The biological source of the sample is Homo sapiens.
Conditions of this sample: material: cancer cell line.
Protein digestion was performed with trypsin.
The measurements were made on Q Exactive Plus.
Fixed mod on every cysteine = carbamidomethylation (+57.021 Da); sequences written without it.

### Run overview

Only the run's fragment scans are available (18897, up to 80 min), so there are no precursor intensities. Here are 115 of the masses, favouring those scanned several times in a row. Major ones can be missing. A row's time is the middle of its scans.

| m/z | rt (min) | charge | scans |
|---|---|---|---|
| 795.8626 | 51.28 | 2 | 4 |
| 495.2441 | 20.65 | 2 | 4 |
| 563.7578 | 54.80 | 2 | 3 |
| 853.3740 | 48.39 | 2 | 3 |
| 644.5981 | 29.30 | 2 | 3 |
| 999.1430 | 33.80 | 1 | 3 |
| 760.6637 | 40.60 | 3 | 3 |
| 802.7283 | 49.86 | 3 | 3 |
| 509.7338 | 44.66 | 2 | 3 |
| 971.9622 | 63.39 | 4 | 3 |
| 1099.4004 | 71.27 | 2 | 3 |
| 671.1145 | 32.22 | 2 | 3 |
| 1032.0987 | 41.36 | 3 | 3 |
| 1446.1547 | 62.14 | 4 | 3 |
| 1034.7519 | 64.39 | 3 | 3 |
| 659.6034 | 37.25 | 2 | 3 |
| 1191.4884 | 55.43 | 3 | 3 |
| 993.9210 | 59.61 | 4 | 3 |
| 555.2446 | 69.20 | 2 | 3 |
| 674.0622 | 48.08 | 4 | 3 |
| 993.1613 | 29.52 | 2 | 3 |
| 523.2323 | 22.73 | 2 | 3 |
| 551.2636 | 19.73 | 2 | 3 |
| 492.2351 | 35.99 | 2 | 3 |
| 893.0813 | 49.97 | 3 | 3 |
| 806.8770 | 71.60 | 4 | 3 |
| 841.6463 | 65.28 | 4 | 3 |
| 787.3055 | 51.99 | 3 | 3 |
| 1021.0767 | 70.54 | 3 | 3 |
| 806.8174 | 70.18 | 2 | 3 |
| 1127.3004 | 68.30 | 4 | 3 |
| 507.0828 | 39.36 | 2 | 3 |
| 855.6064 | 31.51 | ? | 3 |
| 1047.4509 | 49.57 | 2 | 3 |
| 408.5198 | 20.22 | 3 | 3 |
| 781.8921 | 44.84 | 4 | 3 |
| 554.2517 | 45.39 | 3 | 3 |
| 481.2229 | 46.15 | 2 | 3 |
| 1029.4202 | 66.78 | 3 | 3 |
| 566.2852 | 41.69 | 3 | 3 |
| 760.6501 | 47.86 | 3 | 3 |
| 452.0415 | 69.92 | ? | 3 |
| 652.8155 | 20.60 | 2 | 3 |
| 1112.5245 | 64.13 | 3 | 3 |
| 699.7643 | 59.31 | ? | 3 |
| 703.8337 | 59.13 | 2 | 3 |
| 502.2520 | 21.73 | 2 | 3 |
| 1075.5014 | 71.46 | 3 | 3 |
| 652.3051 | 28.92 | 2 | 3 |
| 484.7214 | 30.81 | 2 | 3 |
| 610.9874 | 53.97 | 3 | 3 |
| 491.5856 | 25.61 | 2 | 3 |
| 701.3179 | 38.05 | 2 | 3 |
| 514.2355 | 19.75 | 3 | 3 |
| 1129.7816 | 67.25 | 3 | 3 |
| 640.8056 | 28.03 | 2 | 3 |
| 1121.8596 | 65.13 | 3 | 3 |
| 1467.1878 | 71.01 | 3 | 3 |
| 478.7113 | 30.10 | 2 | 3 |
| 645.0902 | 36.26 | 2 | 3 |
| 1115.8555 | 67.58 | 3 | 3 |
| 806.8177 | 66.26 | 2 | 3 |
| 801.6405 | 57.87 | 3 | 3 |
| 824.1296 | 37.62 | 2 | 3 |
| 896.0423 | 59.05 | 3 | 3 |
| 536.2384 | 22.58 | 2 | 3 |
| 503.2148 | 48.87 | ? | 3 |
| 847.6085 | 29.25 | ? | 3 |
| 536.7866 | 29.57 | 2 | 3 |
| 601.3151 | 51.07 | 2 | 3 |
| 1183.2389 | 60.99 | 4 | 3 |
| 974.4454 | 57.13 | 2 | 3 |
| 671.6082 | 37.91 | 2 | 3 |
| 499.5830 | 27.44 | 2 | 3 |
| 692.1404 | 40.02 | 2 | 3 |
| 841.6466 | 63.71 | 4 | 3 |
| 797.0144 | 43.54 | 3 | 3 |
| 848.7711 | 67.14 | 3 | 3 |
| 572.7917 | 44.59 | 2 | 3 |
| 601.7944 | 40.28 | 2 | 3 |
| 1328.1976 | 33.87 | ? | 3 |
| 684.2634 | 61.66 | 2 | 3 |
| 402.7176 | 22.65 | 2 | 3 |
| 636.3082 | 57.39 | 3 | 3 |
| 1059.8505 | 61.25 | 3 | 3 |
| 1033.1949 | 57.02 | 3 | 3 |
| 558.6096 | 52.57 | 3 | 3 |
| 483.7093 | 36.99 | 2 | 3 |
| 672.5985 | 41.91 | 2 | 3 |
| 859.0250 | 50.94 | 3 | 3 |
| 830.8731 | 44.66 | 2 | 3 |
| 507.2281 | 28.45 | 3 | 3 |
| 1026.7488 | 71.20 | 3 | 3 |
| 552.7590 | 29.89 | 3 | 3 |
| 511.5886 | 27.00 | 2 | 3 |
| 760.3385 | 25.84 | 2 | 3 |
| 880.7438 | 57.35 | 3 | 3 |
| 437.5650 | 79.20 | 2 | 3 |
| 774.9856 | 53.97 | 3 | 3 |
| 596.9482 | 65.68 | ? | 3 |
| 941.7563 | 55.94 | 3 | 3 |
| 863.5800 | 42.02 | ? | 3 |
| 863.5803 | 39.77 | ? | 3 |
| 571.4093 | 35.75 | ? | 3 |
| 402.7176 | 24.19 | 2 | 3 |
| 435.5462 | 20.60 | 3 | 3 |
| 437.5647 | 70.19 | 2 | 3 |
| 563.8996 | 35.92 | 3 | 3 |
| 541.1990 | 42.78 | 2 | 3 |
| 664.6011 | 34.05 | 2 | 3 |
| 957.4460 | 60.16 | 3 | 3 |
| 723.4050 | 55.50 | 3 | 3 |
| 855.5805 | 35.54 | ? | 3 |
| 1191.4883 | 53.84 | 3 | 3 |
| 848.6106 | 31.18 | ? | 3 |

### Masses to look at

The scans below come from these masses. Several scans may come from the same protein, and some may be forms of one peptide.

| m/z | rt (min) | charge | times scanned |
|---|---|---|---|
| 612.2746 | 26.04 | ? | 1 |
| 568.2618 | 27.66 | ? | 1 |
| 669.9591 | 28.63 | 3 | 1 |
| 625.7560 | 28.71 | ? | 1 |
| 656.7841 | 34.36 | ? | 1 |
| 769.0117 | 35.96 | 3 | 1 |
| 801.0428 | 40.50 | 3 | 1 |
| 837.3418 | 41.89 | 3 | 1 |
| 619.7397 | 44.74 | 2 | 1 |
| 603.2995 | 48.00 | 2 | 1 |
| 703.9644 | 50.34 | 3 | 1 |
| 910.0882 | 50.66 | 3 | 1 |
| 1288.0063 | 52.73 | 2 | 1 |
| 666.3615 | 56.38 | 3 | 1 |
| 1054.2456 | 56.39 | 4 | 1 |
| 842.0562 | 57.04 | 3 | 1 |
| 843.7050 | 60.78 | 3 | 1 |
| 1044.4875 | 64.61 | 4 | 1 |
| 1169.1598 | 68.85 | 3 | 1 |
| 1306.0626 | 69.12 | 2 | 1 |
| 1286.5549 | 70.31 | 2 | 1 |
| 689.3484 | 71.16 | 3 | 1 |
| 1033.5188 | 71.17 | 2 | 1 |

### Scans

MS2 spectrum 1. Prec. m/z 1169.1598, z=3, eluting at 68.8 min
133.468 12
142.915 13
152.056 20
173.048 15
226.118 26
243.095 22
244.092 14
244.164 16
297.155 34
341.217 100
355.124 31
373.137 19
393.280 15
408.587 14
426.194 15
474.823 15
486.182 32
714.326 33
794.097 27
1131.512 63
What each peak is:
y2 +PK: 244.164
y3 +P: 341.217
y10: 1131.512
y13++ +PQA: 714.326
b2 +[+42.0106]-AE: 243.095
b4 +QD: 486.182
internal-PQ: 226.118
internal-QD: 244.092
internal-PQA: 297.155
internal-EQD-H2O: 355.124
internal-EQD: 373.137
internal-EPQA: 426.194
Assignment: [+42.0106]-AEQDVENDLLDYDEEEEPQAPQEST[+79.9663]PAPPK
Assignment confidence: 45%
Other possibilities: [+42.0106]-AEQDVENDLLDYDEEEEPQAPQES[+79.9663]TPAPPK (prob. 15%)
The fragments leave the site open.
From: ATP-dependent RNA helicase DDX39A (DDX39A, O00148), if the peptide is right

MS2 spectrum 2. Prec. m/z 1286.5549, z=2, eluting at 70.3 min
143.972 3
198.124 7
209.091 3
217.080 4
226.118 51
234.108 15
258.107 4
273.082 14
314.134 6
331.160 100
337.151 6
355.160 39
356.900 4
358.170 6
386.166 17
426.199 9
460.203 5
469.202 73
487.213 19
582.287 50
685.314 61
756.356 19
What each peak is:
y2 +QS: 234.108
y3 +P: 331.160
y4 +E: 460.203
y6 +PQ: 685.314
y7 +A: 756.356
b2 +[+43.0058]-DN: 273.082
b3 +L: 386.166
b4 +T: 487.213
y2-NH3: 217.080
y3-NH3: 314.134
b4-H2O: 469.202
b5-H2O: 582.287
a3: 358.170
internal-PQ-CO: 198.124
internal-PQ: 226.118
internal-QE: 258.107
internal-PQE-H2O: 337.151
internal-PQE: 355.160
internal-EAPQ: 426.199
Assignment: [+43.0058]-DNLTLWTADNAGEEGGEAPQEPQS
Assignment confidence: 35%
From: 14-3-3 protein sigma (SFN, P31947), if the peptide is right

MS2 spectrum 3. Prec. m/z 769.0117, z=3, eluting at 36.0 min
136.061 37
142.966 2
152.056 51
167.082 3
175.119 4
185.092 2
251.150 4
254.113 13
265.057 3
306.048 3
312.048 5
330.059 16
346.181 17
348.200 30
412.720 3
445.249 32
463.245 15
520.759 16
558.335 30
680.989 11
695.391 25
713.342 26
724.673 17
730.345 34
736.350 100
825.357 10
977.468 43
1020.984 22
What each peak is:
y1 +R: 175.119
y3 +NG: 346.181
y4 +V: 445.249
y5 +L: 558.335
y6 +H: 695.391
y6++: 348.200
y7++ +E: 412.720
y8++ +T: 463.245
y9++ +D: 520.759
y18++: 977.468
y19++ +S: 1020.984
y19+++: 680.989
y20+++ +P: 713.342
b2 +S[+79.9663]P: 265.057
b2-H3PO4: 167.082
b3-H3PO4: 254.113
b16-H3PO4++: 825.357
precursor-H3PO4+++: 736.350
internal-PS: 185.092
internal-HL: 251.150
Assignment: S[+79.9663]PSGSQRPSVSDDTEHLVNGR
Assignment confidence: 95%
From: a variant or close relative of Integrin beta-4 (ITGB4, P16144)

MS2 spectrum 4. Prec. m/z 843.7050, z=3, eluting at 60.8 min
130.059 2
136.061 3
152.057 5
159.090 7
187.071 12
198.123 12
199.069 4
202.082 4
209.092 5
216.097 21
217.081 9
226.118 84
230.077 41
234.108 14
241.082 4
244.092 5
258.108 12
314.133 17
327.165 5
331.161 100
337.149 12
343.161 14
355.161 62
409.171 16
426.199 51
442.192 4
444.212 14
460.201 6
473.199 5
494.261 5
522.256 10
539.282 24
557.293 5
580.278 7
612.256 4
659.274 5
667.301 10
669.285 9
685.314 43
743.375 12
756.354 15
What each peak is:
y2 +QS: 234.108
y3 +P: 331.161
y4 +E: 460.201
y6 +PQ: 685.314
y7 +A: 756.354
b2 +DN: 230.077
b3 +L: 343.161
b4 +T: 444.212
b5 +L: 557.293
b6 +W: 743.375
y2-H2O: 216.097
y2-NH3: 217.081
y3-NH3: 314.133
y4-H2O: 442.192
y6-H2O: 667.301
b4-H2O: 426.199
b5-H2O: 539.282
a2: 202.082
internal-AD: 187.071
internal-PQ-CO: 198.123
internal-PQ: 226.118
internal-EGG: 244.092
internal-QE: 258.108
internal-PQE-H2O: 337.149
internal-PQE: 355.161
Imm-W: 159.090
Assignment: DNLTLWTADNAGEEGGEAPQEPQS
Assignment confidence: 90%
From: 14-3-3 protein sigma (SFN, P31947)

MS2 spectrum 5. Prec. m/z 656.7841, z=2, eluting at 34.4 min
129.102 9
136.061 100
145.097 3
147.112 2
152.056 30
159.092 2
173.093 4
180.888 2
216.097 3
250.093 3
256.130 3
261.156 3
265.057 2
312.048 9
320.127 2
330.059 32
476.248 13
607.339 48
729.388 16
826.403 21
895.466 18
What each peak is:
y1 +K: 147.112
y2 +N: 261.156
y4 +SQ: 476.248
y7 +PGV: 729.388
b2 +TA: 173.093
b3 +M[+15.9949]: 320.127
y1-H2O: 129.102
y9-H3PO4: 895.466
b3-CH4SO: 256.130
a2: 145.097
Assignment: TAM[+15.9949]PS[+79.9663]PGVSQNK
Assignment confidence: 99%
From: B-cell CLL/lymphoma 9-like protein (BCL9L, Q86UU0)

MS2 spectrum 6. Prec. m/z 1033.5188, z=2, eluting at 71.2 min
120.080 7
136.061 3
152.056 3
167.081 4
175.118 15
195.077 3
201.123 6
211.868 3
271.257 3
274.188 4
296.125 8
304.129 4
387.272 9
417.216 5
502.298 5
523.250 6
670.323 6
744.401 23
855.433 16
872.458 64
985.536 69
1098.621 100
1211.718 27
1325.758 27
What each peak is:
y1 +R: 175.118
y2 +V: 274.188
y3 +I: 387.272
y4 +D: 502.298
y6 +NQ: 744.401
y7 +Q: 872.458
y8 +I: 985.536
y9 +L: 1098.621
y10 +I: 1211.718
y11 +N: 1325.758
b2 +LS: 201.123
y7-NH3: 855.433
b4-H3PO4: 417.216
Imm-F: 120.080
Assignment: LSFS[+79.9663]PENILIQNQDIVR
Assignment confidence: 98%
From: Little elongation complex subunit 1 (ICE1, Q9Y2F5)

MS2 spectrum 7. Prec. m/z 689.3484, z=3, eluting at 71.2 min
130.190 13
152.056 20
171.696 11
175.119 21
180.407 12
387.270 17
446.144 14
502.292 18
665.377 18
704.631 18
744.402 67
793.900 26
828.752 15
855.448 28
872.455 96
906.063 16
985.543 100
Same neutral mass as scan 6, in a different charge state and at about the same time. The peaks in common include that scan's y1, y3, y4, y6, y7 and y8.
What each peak is:
y1 +R: 175.119
y3 +IV: 387.270
y4 +D: 502.292
y6 +NQ: 744.402
y7 +Q: 872.455
y8 +I: 985.543
Assignment: LSFS[+79.9663]PENILIQNQDIVR
Assignment confidence: 70%
Other possibilities: LS[+79.9663]FSPENILIQNQDIVR (prob. 15%)
The fragments leave the site open.
From: Little elongation complex subunit 1 (ICE1, Q9Y2F5)

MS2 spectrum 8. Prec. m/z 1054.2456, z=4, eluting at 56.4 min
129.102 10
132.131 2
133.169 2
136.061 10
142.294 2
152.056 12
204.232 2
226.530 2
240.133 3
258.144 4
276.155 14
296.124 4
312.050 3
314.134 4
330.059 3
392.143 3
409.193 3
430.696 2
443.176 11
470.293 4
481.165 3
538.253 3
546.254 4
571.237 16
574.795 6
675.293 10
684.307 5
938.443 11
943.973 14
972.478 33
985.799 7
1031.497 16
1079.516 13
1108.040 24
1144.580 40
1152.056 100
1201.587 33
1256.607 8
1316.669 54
What each peak is:
y2 +EK: 276.155
y4 +FD: 538.253
y8: 938.443
y10++ +PL: 574.795
y12 +PA: 1316.669
y17++: 943.973
y18++ +G: 972.478
y22++: 1152.056
y23++ +V: 1201.587
b4: 481.165
y1-H2O: 129.102
y2-H2O: 258.144
y24-H2O++: 1256.607
b5-H3PO4: 546.254
b6-H3PO4: 675.293
b9-H3PO4: 1031.497
b10-H3PO4: 1144.580
internal-PSE-H2O: 296.124
internal-PSE: 314.134
internal-FDE: 392.143
internal-PSEE: 443.176
internal-KVEL: 470.293
internal-PSEEQ: 571.237
Assignment: LS[+79.9663]AEYEKVELPSEEQVSGSQGPSEEKPAPLATEVFDEK
Assignment confidence: 90%
From: A-kinase anchor protein 12 (AKAP12, Q02952)

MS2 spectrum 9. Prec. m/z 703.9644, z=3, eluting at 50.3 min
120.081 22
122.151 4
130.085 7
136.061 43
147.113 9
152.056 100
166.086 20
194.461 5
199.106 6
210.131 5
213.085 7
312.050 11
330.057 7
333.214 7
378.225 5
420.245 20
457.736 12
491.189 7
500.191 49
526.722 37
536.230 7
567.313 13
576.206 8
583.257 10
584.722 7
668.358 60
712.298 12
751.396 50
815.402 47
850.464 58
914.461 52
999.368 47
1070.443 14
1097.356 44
What each peak is:
y1 +K: 147.113
y3 +SV: 333.214
y4 +S: 420.245
y5 +F: 567.313
y6 +T: 668.358
y7 +M[+15.9949]: 815.402
y8 +V: 914.461
y8++: 457.736
b10: 1097.356
y1-NH3: 130.085
y7-CH4SO: 751.396
y8-CH4SO: 850.464
b6-H3PO4: 583.257
b7-H3PO4: 712.298
b10-H3PO4: 999.368
b10-H3PO4++: 500.191
Imm-F: 120.081
Assignment: AGDRNS[+79.9663]EDDGVVM[+15.9949]TFSSVK
Assignment confidence: 99%
From: Protein AATF (AATF, Q9NY61)

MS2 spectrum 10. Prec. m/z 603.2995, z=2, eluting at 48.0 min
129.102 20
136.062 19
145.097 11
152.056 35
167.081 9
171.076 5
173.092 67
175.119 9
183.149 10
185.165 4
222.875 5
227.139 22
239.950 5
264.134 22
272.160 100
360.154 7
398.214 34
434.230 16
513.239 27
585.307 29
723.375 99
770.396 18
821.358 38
What each peak is: none made
Assignment: none found

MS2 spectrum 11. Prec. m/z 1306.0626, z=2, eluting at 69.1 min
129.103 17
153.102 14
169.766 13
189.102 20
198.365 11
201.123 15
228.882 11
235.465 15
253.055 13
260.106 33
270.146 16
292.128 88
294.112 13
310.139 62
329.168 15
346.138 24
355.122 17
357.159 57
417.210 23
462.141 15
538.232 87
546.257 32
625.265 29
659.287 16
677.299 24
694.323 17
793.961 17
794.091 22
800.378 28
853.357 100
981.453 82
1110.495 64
What each peak is:
y2 +QY: 310.139
y4 +PM: 538.232
y5 +S: 625.265
y7 +PM: 853.357
y8 +K: 981.453
y9 +E: 1110.495
b2 +SL: 201.123
y2-H2O: 292.128
b3-H3PO4: 270.146
b4-H3PO4: 417.210
b5-H3PO4: 546.257
b6-H3PO4: 677.299
internal-MQ: 260.106
internal-PMQ: 357.159
Assignment: SLS[+79.9663]FEMQQDELIEKPMSPMQY
Assignment confidence: 95%
From: Influenza virus NS1A-binding protein (IVNS1ABP, Q9Y6Y0)

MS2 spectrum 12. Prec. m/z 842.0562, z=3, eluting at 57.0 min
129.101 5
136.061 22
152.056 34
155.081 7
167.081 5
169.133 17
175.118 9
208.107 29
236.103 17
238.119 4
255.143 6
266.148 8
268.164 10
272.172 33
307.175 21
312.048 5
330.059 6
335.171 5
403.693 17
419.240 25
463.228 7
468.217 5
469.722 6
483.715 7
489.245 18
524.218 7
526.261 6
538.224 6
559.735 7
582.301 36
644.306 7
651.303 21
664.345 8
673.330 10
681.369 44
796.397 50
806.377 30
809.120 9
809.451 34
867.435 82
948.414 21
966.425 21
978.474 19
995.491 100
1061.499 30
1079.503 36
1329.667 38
What each peak is:
y1 +R: 175.118
y2 +P: 272.172
y3 +F: 419.240
y4 +Y: 582.301
y5 +V: 681.369
y6 +D: 796.397
y7 +A: 867.435
y8 +Q: 995.491
b5: 538.224
b6 +L: 651.303
b9 +NNS: 966.425
b9++: 483.715
b10 +L: 1079.503
y2-NH3: 255.143
y5-NH3: 664.345
y8-NH3: 978.474
y8-H2O++: 489.245
b9-H2O: 948.414
b10-H2O: 1061.499
Assignment: LDDGHLNNSLSS[+79.9663]PVQADVYFPR
Assignment confidence: 95%
From: Galectin-related protein (LGALSL, Q3ZCW2)

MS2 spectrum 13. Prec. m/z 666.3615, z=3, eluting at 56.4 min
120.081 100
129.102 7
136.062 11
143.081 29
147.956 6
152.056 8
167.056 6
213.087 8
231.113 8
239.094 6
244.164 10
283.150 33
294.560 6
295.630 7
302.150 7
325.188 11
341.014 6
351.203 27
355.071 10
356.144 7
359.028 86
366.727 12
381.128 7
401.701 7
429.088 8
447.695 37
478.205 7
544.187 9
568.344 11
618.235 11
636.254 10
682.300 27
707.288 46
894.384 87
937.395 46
What each peak is: none made
Assignment: unknown

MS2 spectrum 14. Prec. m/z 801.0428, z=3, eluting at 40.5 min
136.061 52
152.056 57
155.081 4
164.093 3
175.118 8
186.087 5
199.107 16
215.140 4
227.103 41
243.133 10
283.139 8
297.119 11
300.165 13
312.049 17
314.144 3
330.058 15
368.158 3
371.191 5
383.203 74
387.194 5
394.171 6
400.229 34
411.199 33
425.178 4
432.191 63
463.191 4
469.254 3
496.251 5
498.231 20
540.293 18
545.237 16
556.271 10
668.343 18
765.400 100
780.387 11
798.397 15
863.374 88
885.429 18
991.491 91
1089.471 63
What each peak is: none made
Assignment: none found

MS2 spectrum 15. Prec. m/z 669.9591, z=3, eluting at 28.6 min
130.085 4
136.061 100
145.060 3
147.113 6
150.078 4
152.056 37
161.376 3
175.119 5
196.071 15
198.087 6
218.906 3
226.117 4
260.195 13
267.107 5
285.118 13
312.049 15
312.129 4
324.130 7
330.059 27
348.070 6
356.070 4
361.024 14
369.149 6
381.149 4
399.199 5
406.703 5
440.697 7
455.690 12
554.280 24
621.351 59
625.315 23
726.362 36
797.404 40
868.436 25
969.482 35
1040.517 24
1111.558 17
What each peak is:
y1 +R: 175.119
y5: 554.280
y6 +A: 625.315
y7 +T: 726.362
y8 +A: 797.404
y8++: 399.199
y9 +A: 868.436
y10 +T: 969.482
y11 +A: 1040.517
y12 +A: 1111.558
b2 +GS: 145.060
b4-H3PO4: 285.118
Assignment: GSS[+79.9663]AGGGGSGAAAATAATAGGQHR
Assignment confidence: 55%
Other possibilities: GSSAGGGGS[+79.9663]GAAAATAATAGGQHR (prob. 25%); GS[+79.9663]SAGGGGSGAAAATAATAGGQHR (prob. 5%)
The fragments leave the site open.
From: Interferon-related developmental regulator 1 (IFRD1, O00458)

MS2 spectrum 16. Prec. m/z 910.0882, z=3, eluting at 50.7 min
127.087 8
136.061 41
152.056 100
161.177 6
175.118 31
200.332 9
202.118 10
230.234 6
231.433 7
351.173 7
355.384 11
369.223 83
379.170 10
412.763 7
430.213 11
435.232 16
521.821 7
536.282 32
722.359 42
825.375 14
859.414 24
What each peak is:
y1 +R: 175.118
y3 +PY: 435.232
y4 +T: 536.282
y5 +W: 722.359
y6 +H: 859.414
y6++: 430.213
b4: 379.170
a2: 127.087
a4: 351.173
Assignment: GPSHPLDLGTSS[+79.9663]PNTSQIHWTPYR
Assignment confidence: 40%
Other possibilities: GPSHPLDLGTSSPNTS[+79.9663]QIHWTPYR (prob. 15%); GPSHPLDLGTS[+79.9663]SPNTSQIHWTPYR (prob. 15%); GPSHPLDLGTSSPNT[+79.9663]SQIHWTPYR (prob. 10%)
The fragments leave the site open.
From: Vinexin (SORBS3, O60504), if the peptide is right

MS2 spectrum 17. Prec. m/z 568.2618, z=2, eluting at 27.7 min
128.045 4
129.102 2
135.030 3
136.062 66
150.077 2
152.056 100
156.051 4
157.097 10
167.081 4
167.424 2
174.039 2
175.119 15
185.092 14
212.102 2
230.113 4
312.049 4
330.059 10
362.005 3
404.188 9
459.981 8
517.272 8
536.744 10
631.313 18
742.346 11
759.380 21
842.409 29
What each peak is:
y1 +R: 175.119
y3 +ND: 404.188
y4 +L: 517.272
y5 +N: 631.313
y6 +Q: 759.380
b2 +QT: 230.113
y6-NH3: 742.346
y7-CH4SO: 842.409
b2-H2O: 212.102
Assignment: QTM[+15.9949]QNLNDR
Assignment confidence: 99%
From: Keratin, type I cytoskeletal 24 (KRT24, Q2M2I5) (or a close relative), a common contaminant

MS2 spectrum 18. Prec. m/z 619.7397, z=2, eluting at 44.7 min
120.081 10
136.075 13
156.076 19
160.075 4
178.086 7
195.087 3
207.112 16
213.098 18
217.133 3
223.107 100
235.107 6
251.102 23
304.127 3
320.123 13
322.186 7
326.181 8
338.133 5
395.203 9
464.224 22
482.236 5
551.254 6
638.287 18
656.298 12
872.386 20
What each peak is:
y1 +H: 156.076
y2 +G: 213.098
y3 +I: 326.181
b2 +SY: 251.102
b3 +S: 338.133
y2-H2O: 195.087
y4-H3PO4: 395.203
y5-H3PO4: 482.236
y7-H3PO4: 656.298
b3-H2O: 320.123
a2: 223.107
internal-SF-CO: 207.112
internal-SF: 235.107
Imm-F: 120.081
Imm-Y: 136.075
Assignment: SYSFSSSS[+79.9663]IGH
Assignment confidence: 80%
Other possibilities: SYSFSSS[+79.9663]SIGH (prob. 15%)
The fragments leave the site open.
From: Desmoplakin (DSP, P15924)

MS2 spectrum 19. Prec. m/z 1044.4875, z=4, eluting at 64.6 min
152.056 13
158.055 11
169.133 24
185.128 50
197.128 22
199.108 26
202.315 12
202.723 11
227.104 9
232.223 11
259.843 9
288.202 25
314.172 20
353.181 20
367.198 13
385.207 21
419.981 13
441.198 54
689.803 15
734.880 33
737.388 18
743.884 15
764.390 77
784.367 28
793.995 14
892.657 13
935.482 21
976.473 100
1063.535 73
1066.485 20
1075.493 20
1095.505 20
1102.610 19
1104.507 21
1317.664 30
What each peak is:
y2 +LR: 288.202
y6: 764.390
y8 +PD: 976.473
b2 +LA: 185.128
b3 +E: 314.172
b4 +A: 385.207
b8: 737.388
b10 +PT: 935.482
b14: 1317.664
y13-H3PO4++: 734.880
y19-H3PO4++: 1075.493
b4-H2O: 367.198
internal-PV-CO: 169.133
internal-PV: 197.128
internal-PT: 199.108
internal-APSP: 353.181
internal-PVED: 441.198
Assignment: LAEAPSPAPTPSPTPVEDLGPQTSTS[+79.9663]PGRLS[+79.9663]PDFAEELR
Assignment confidence: 35%
Other possibilities: LAEAPSPAPTPSPTPVEDLGPQTS[+79.9663]TSPGRLS[+79.9663]PDFAEELR (prob. 10%); LAEAPSPAPTPSPTPVEDLGPQTS[+79.9663]TS[+79.9663]PGRLSPDFAEELR (prob. 10%); LAEAPSPAPTPSPTPVEDLGPQT[+79.9663]STSPGRLS[+79.9663]PDFAEELR (prob. 5%)
The fragments leave the site open.
From: a variant or close relative of Protein scribble homolog (SCRIB, Q14160), if the peptide is right

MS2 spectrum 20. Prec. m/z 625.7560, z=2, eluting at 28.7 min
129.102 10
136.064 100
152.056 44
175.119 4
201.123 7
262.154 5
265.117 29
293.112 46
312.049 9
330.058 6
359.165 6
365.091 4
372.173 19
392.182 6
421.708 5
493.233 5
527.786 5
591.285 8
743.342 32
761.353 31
What each peak is:
y1 +R: 175.119
y2 +S: 262.154
y7: 591.285
b2 +YE: 293.112
b3 +V: 392.182
b4 +T: 493.233
y9-H3PO4: 761.353
a2: 265.117
Assignment: YEVTS[+79.9663]GGGGTSR
Assignment confidence: 65%
Other possibilities: YEVT[+79.9663]SGGGGTSR (prob. 35%)
The fragments leave the site open.
From: Desmoplakin (DSP, P15924)

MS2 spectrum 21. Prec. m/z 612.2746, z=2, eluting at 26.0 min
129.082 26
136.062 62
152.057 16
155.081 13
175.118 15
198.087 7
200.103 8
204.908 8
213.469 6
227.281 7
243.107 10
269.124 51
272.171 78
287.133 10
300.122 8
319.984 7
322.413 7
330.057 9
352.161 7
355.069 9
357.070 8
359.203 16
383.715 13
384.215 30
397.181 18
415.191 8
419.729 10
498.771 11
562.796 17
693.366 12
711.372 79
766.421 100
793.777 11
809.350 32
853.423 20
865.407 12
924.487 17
What each peak is:
y1 +R: 175.118
y3 +PS: 359.203
y7: 809.350
b4: 243.107
b6 +AT: 415.191
y7-H3PO4: 711.372
b6-H2O: 397.181
internal-GGAT: 287.133
Assignment: AGGGATPVSS[+79.9663]PSR
Assignment confidence: 75%
Other possibilities: AGGGATPVS[+79.9663]SPSR (prob. 15%)
The fragments leave the site open.
From: Microtubule cross-linking factor 1 (MTCL1, Q9Y4B5)

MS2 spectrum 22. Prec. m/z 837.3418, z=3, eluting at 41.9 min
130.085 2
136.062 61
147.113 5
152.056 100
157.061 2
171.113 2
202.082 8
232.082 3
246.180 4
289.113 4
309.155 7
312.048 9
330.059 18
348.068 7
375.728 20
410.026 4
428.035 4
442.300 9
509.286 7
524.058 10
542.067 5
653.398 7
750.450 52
What each peak is:
y1 +K: 147.113
y2 +V: 246.180
y4 +PV: 442.300
y6 +PN: 653.398
y7 +P: 750.450
y7++: 375.728
b2 +SN: 202.082
b3 +S: 289.113
y1-NH3: 130.085
y10-H3PO4++: 509.286
internal-PPN: 309.155
Assignment: SNSQS[+79.9663]DSHDEEVS[+79.9663]PTPPNPVVK
Assignment confidence: 35%
Other possibilities: SNSQSDS[+79.9663]HDEEVS[+79.9663]PTPPNPVVK (prob. 30%); SNSQSDSHDEEVS[+79.9663]PT[+79.9663]PPNPVVK (prob. 10%)
The fragments leave the site open.
From: cAMP-dependent protein kinase type I-beta regulatory subunit (PRKAR1B, P31321), if the peptide is right

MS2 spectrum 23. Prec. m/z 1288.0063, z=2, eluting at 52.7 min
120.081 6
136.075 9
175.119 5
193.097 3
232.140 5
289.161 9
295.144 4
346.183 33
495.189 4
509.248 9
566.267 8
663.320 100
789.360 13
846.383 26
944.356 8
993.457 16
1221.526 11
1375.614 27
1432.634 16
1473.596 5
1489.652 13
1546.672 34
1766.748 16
What each peak is:
y1 +R: 175.119
y2 +G: 232.140
y3 +G: 289.161
y4 +G: 346.183
y5 +Y: 509.248
y6 +G: 566.267
y7 +P: 663.320
y10 +GGS[+79.9663]: 944.356
y16: 1473.596
y9-H3PO4: 789.360
y10-H3PO4: 846.383
y11-H3PO4: 993.457
y16-H3PO4: 1375.614
y17-H3PO4: 1432.634
y18-H3PO4: 1489.652
y19-H3PO4: 1546.672
y21-H3PO4: 1766.748
Imm-F: 120.081
Imm-Y: 136.075
Assignment: GFGDGYNGYGGGPGGGNFGGS[+79.9663]PGYGGGR
Assignment confidence: 99%
From: Heterogeneous nuclear ribonucleoproteins A2/B1 (HNRNPA2B1, P22626)

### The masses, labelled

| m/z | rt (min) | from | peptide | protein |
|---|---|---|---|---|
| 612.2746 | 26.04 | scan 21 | AGGGATPVSS[+79.9663]PSR (site uncertain) | MTCL1 |
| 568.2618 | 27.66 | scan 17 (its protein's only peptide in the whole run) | QTM[+15.9949]QNLNDR | KRT24 (or a close relative), a contaminant (rests on one peptide) |
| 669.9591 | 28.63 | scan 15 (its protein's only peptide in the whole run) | GSS[+79.9663]AGGGGSGAAAATAATAGGQHR (site uncertain) | IFRD1 (rests on one peptide) |
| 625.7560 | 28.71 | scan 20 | YEVTS[+79.9663]GGGGTSR (site uncertain) | DSP |
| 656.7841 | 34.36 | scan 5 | TAM[+15.9949]PS[+79.9663]PGVSQNK | BCL9L |
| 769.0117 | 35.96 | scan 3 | S[+79.9663]PSGSQRPSVSDDTEHLVNGR | a variant or close relative of ITGB4 |
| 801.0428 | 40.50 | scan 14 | unlabelled | - |
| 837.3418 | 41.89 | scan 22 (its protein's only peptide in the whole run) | SNSQS[+79.9663]DSHDEEVS[+79.9663]PTPPNPVVK (only a guess) | PRKAR1B, if the peptide is right (rests on one peptide) |
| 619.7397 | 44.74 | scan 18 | SYSFSSSS[+79.9663]IGH (site uncertain) | DSP |
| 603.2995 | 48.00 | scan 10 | unlabelled | - |
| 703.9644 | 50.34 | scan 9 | AGDRNS[+79.9663]EDDGVVM[+15.9949]TFSSVK | AATF |
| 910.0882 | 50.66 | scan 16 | GPSHPLDLGTSS[+79.9663]PNTSQIHWTPYR (only a guess) | SORBS3, if the peptide is right |
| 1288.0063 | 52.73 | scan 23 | GFGDGYNGYGGGPGGGNFGGS[+79.9663]PGYGGGR | HNRNPA2B1 |
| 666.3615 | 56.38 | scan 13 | unlabelled | - |
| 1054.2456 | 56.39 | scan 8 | LS[+79.9663]AEYEKVELPSEEQVSGSQGPSEEKPAPLATEVFDEK | AKAP12 |
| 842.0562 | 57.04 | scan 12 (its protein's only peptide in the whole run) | LDDGHLNNSLSS[+79.9663]PVQADVYFPR | LGALSL (rests on one peptide) |
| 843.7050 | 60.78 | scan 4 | DNLTLWTADNAGEEGGEAPQEPQS | SFN |
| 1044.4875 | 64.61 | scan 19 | LAEAPSPAPTPSPTPVEDLGPQTSTS[+79.9663]PGRLS[+79.9663]PDFAEELR (only a guess) | a variant or close relative of SCRIB, if the peptide is right |
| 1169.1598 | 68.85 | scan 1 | [+42.0106]-AEQDVENDLLDYDEEEEPQAPQEST[+79.9663]PAPPK (only a guess) | DDX39A, if the peptide is right |
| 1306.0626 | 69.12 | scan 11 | SLS[+79.9663]FEMQQDELIEKPMSPMQY | IVNS1ABP |
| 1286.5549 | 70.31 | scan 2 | [+43.0058]-DNLTLWTADNAGEEGGEAPQEPQS (only a guess) | SFN, if the peptide is right |
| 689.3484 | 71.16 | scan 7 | LSFS[+79.9663]PENILIQNQDIVR (site uncertain) | ICE1 |
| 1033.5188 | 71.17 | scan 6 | LSFS[+79.9663]PENILIQNQDIVR | ICE1 |

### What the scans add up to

- Scans 18 and 20: 2 peptides of Desmoplakin (DSP, P15924). These scans cover residues 28-39 and 2861-2871 of its 2871 residues.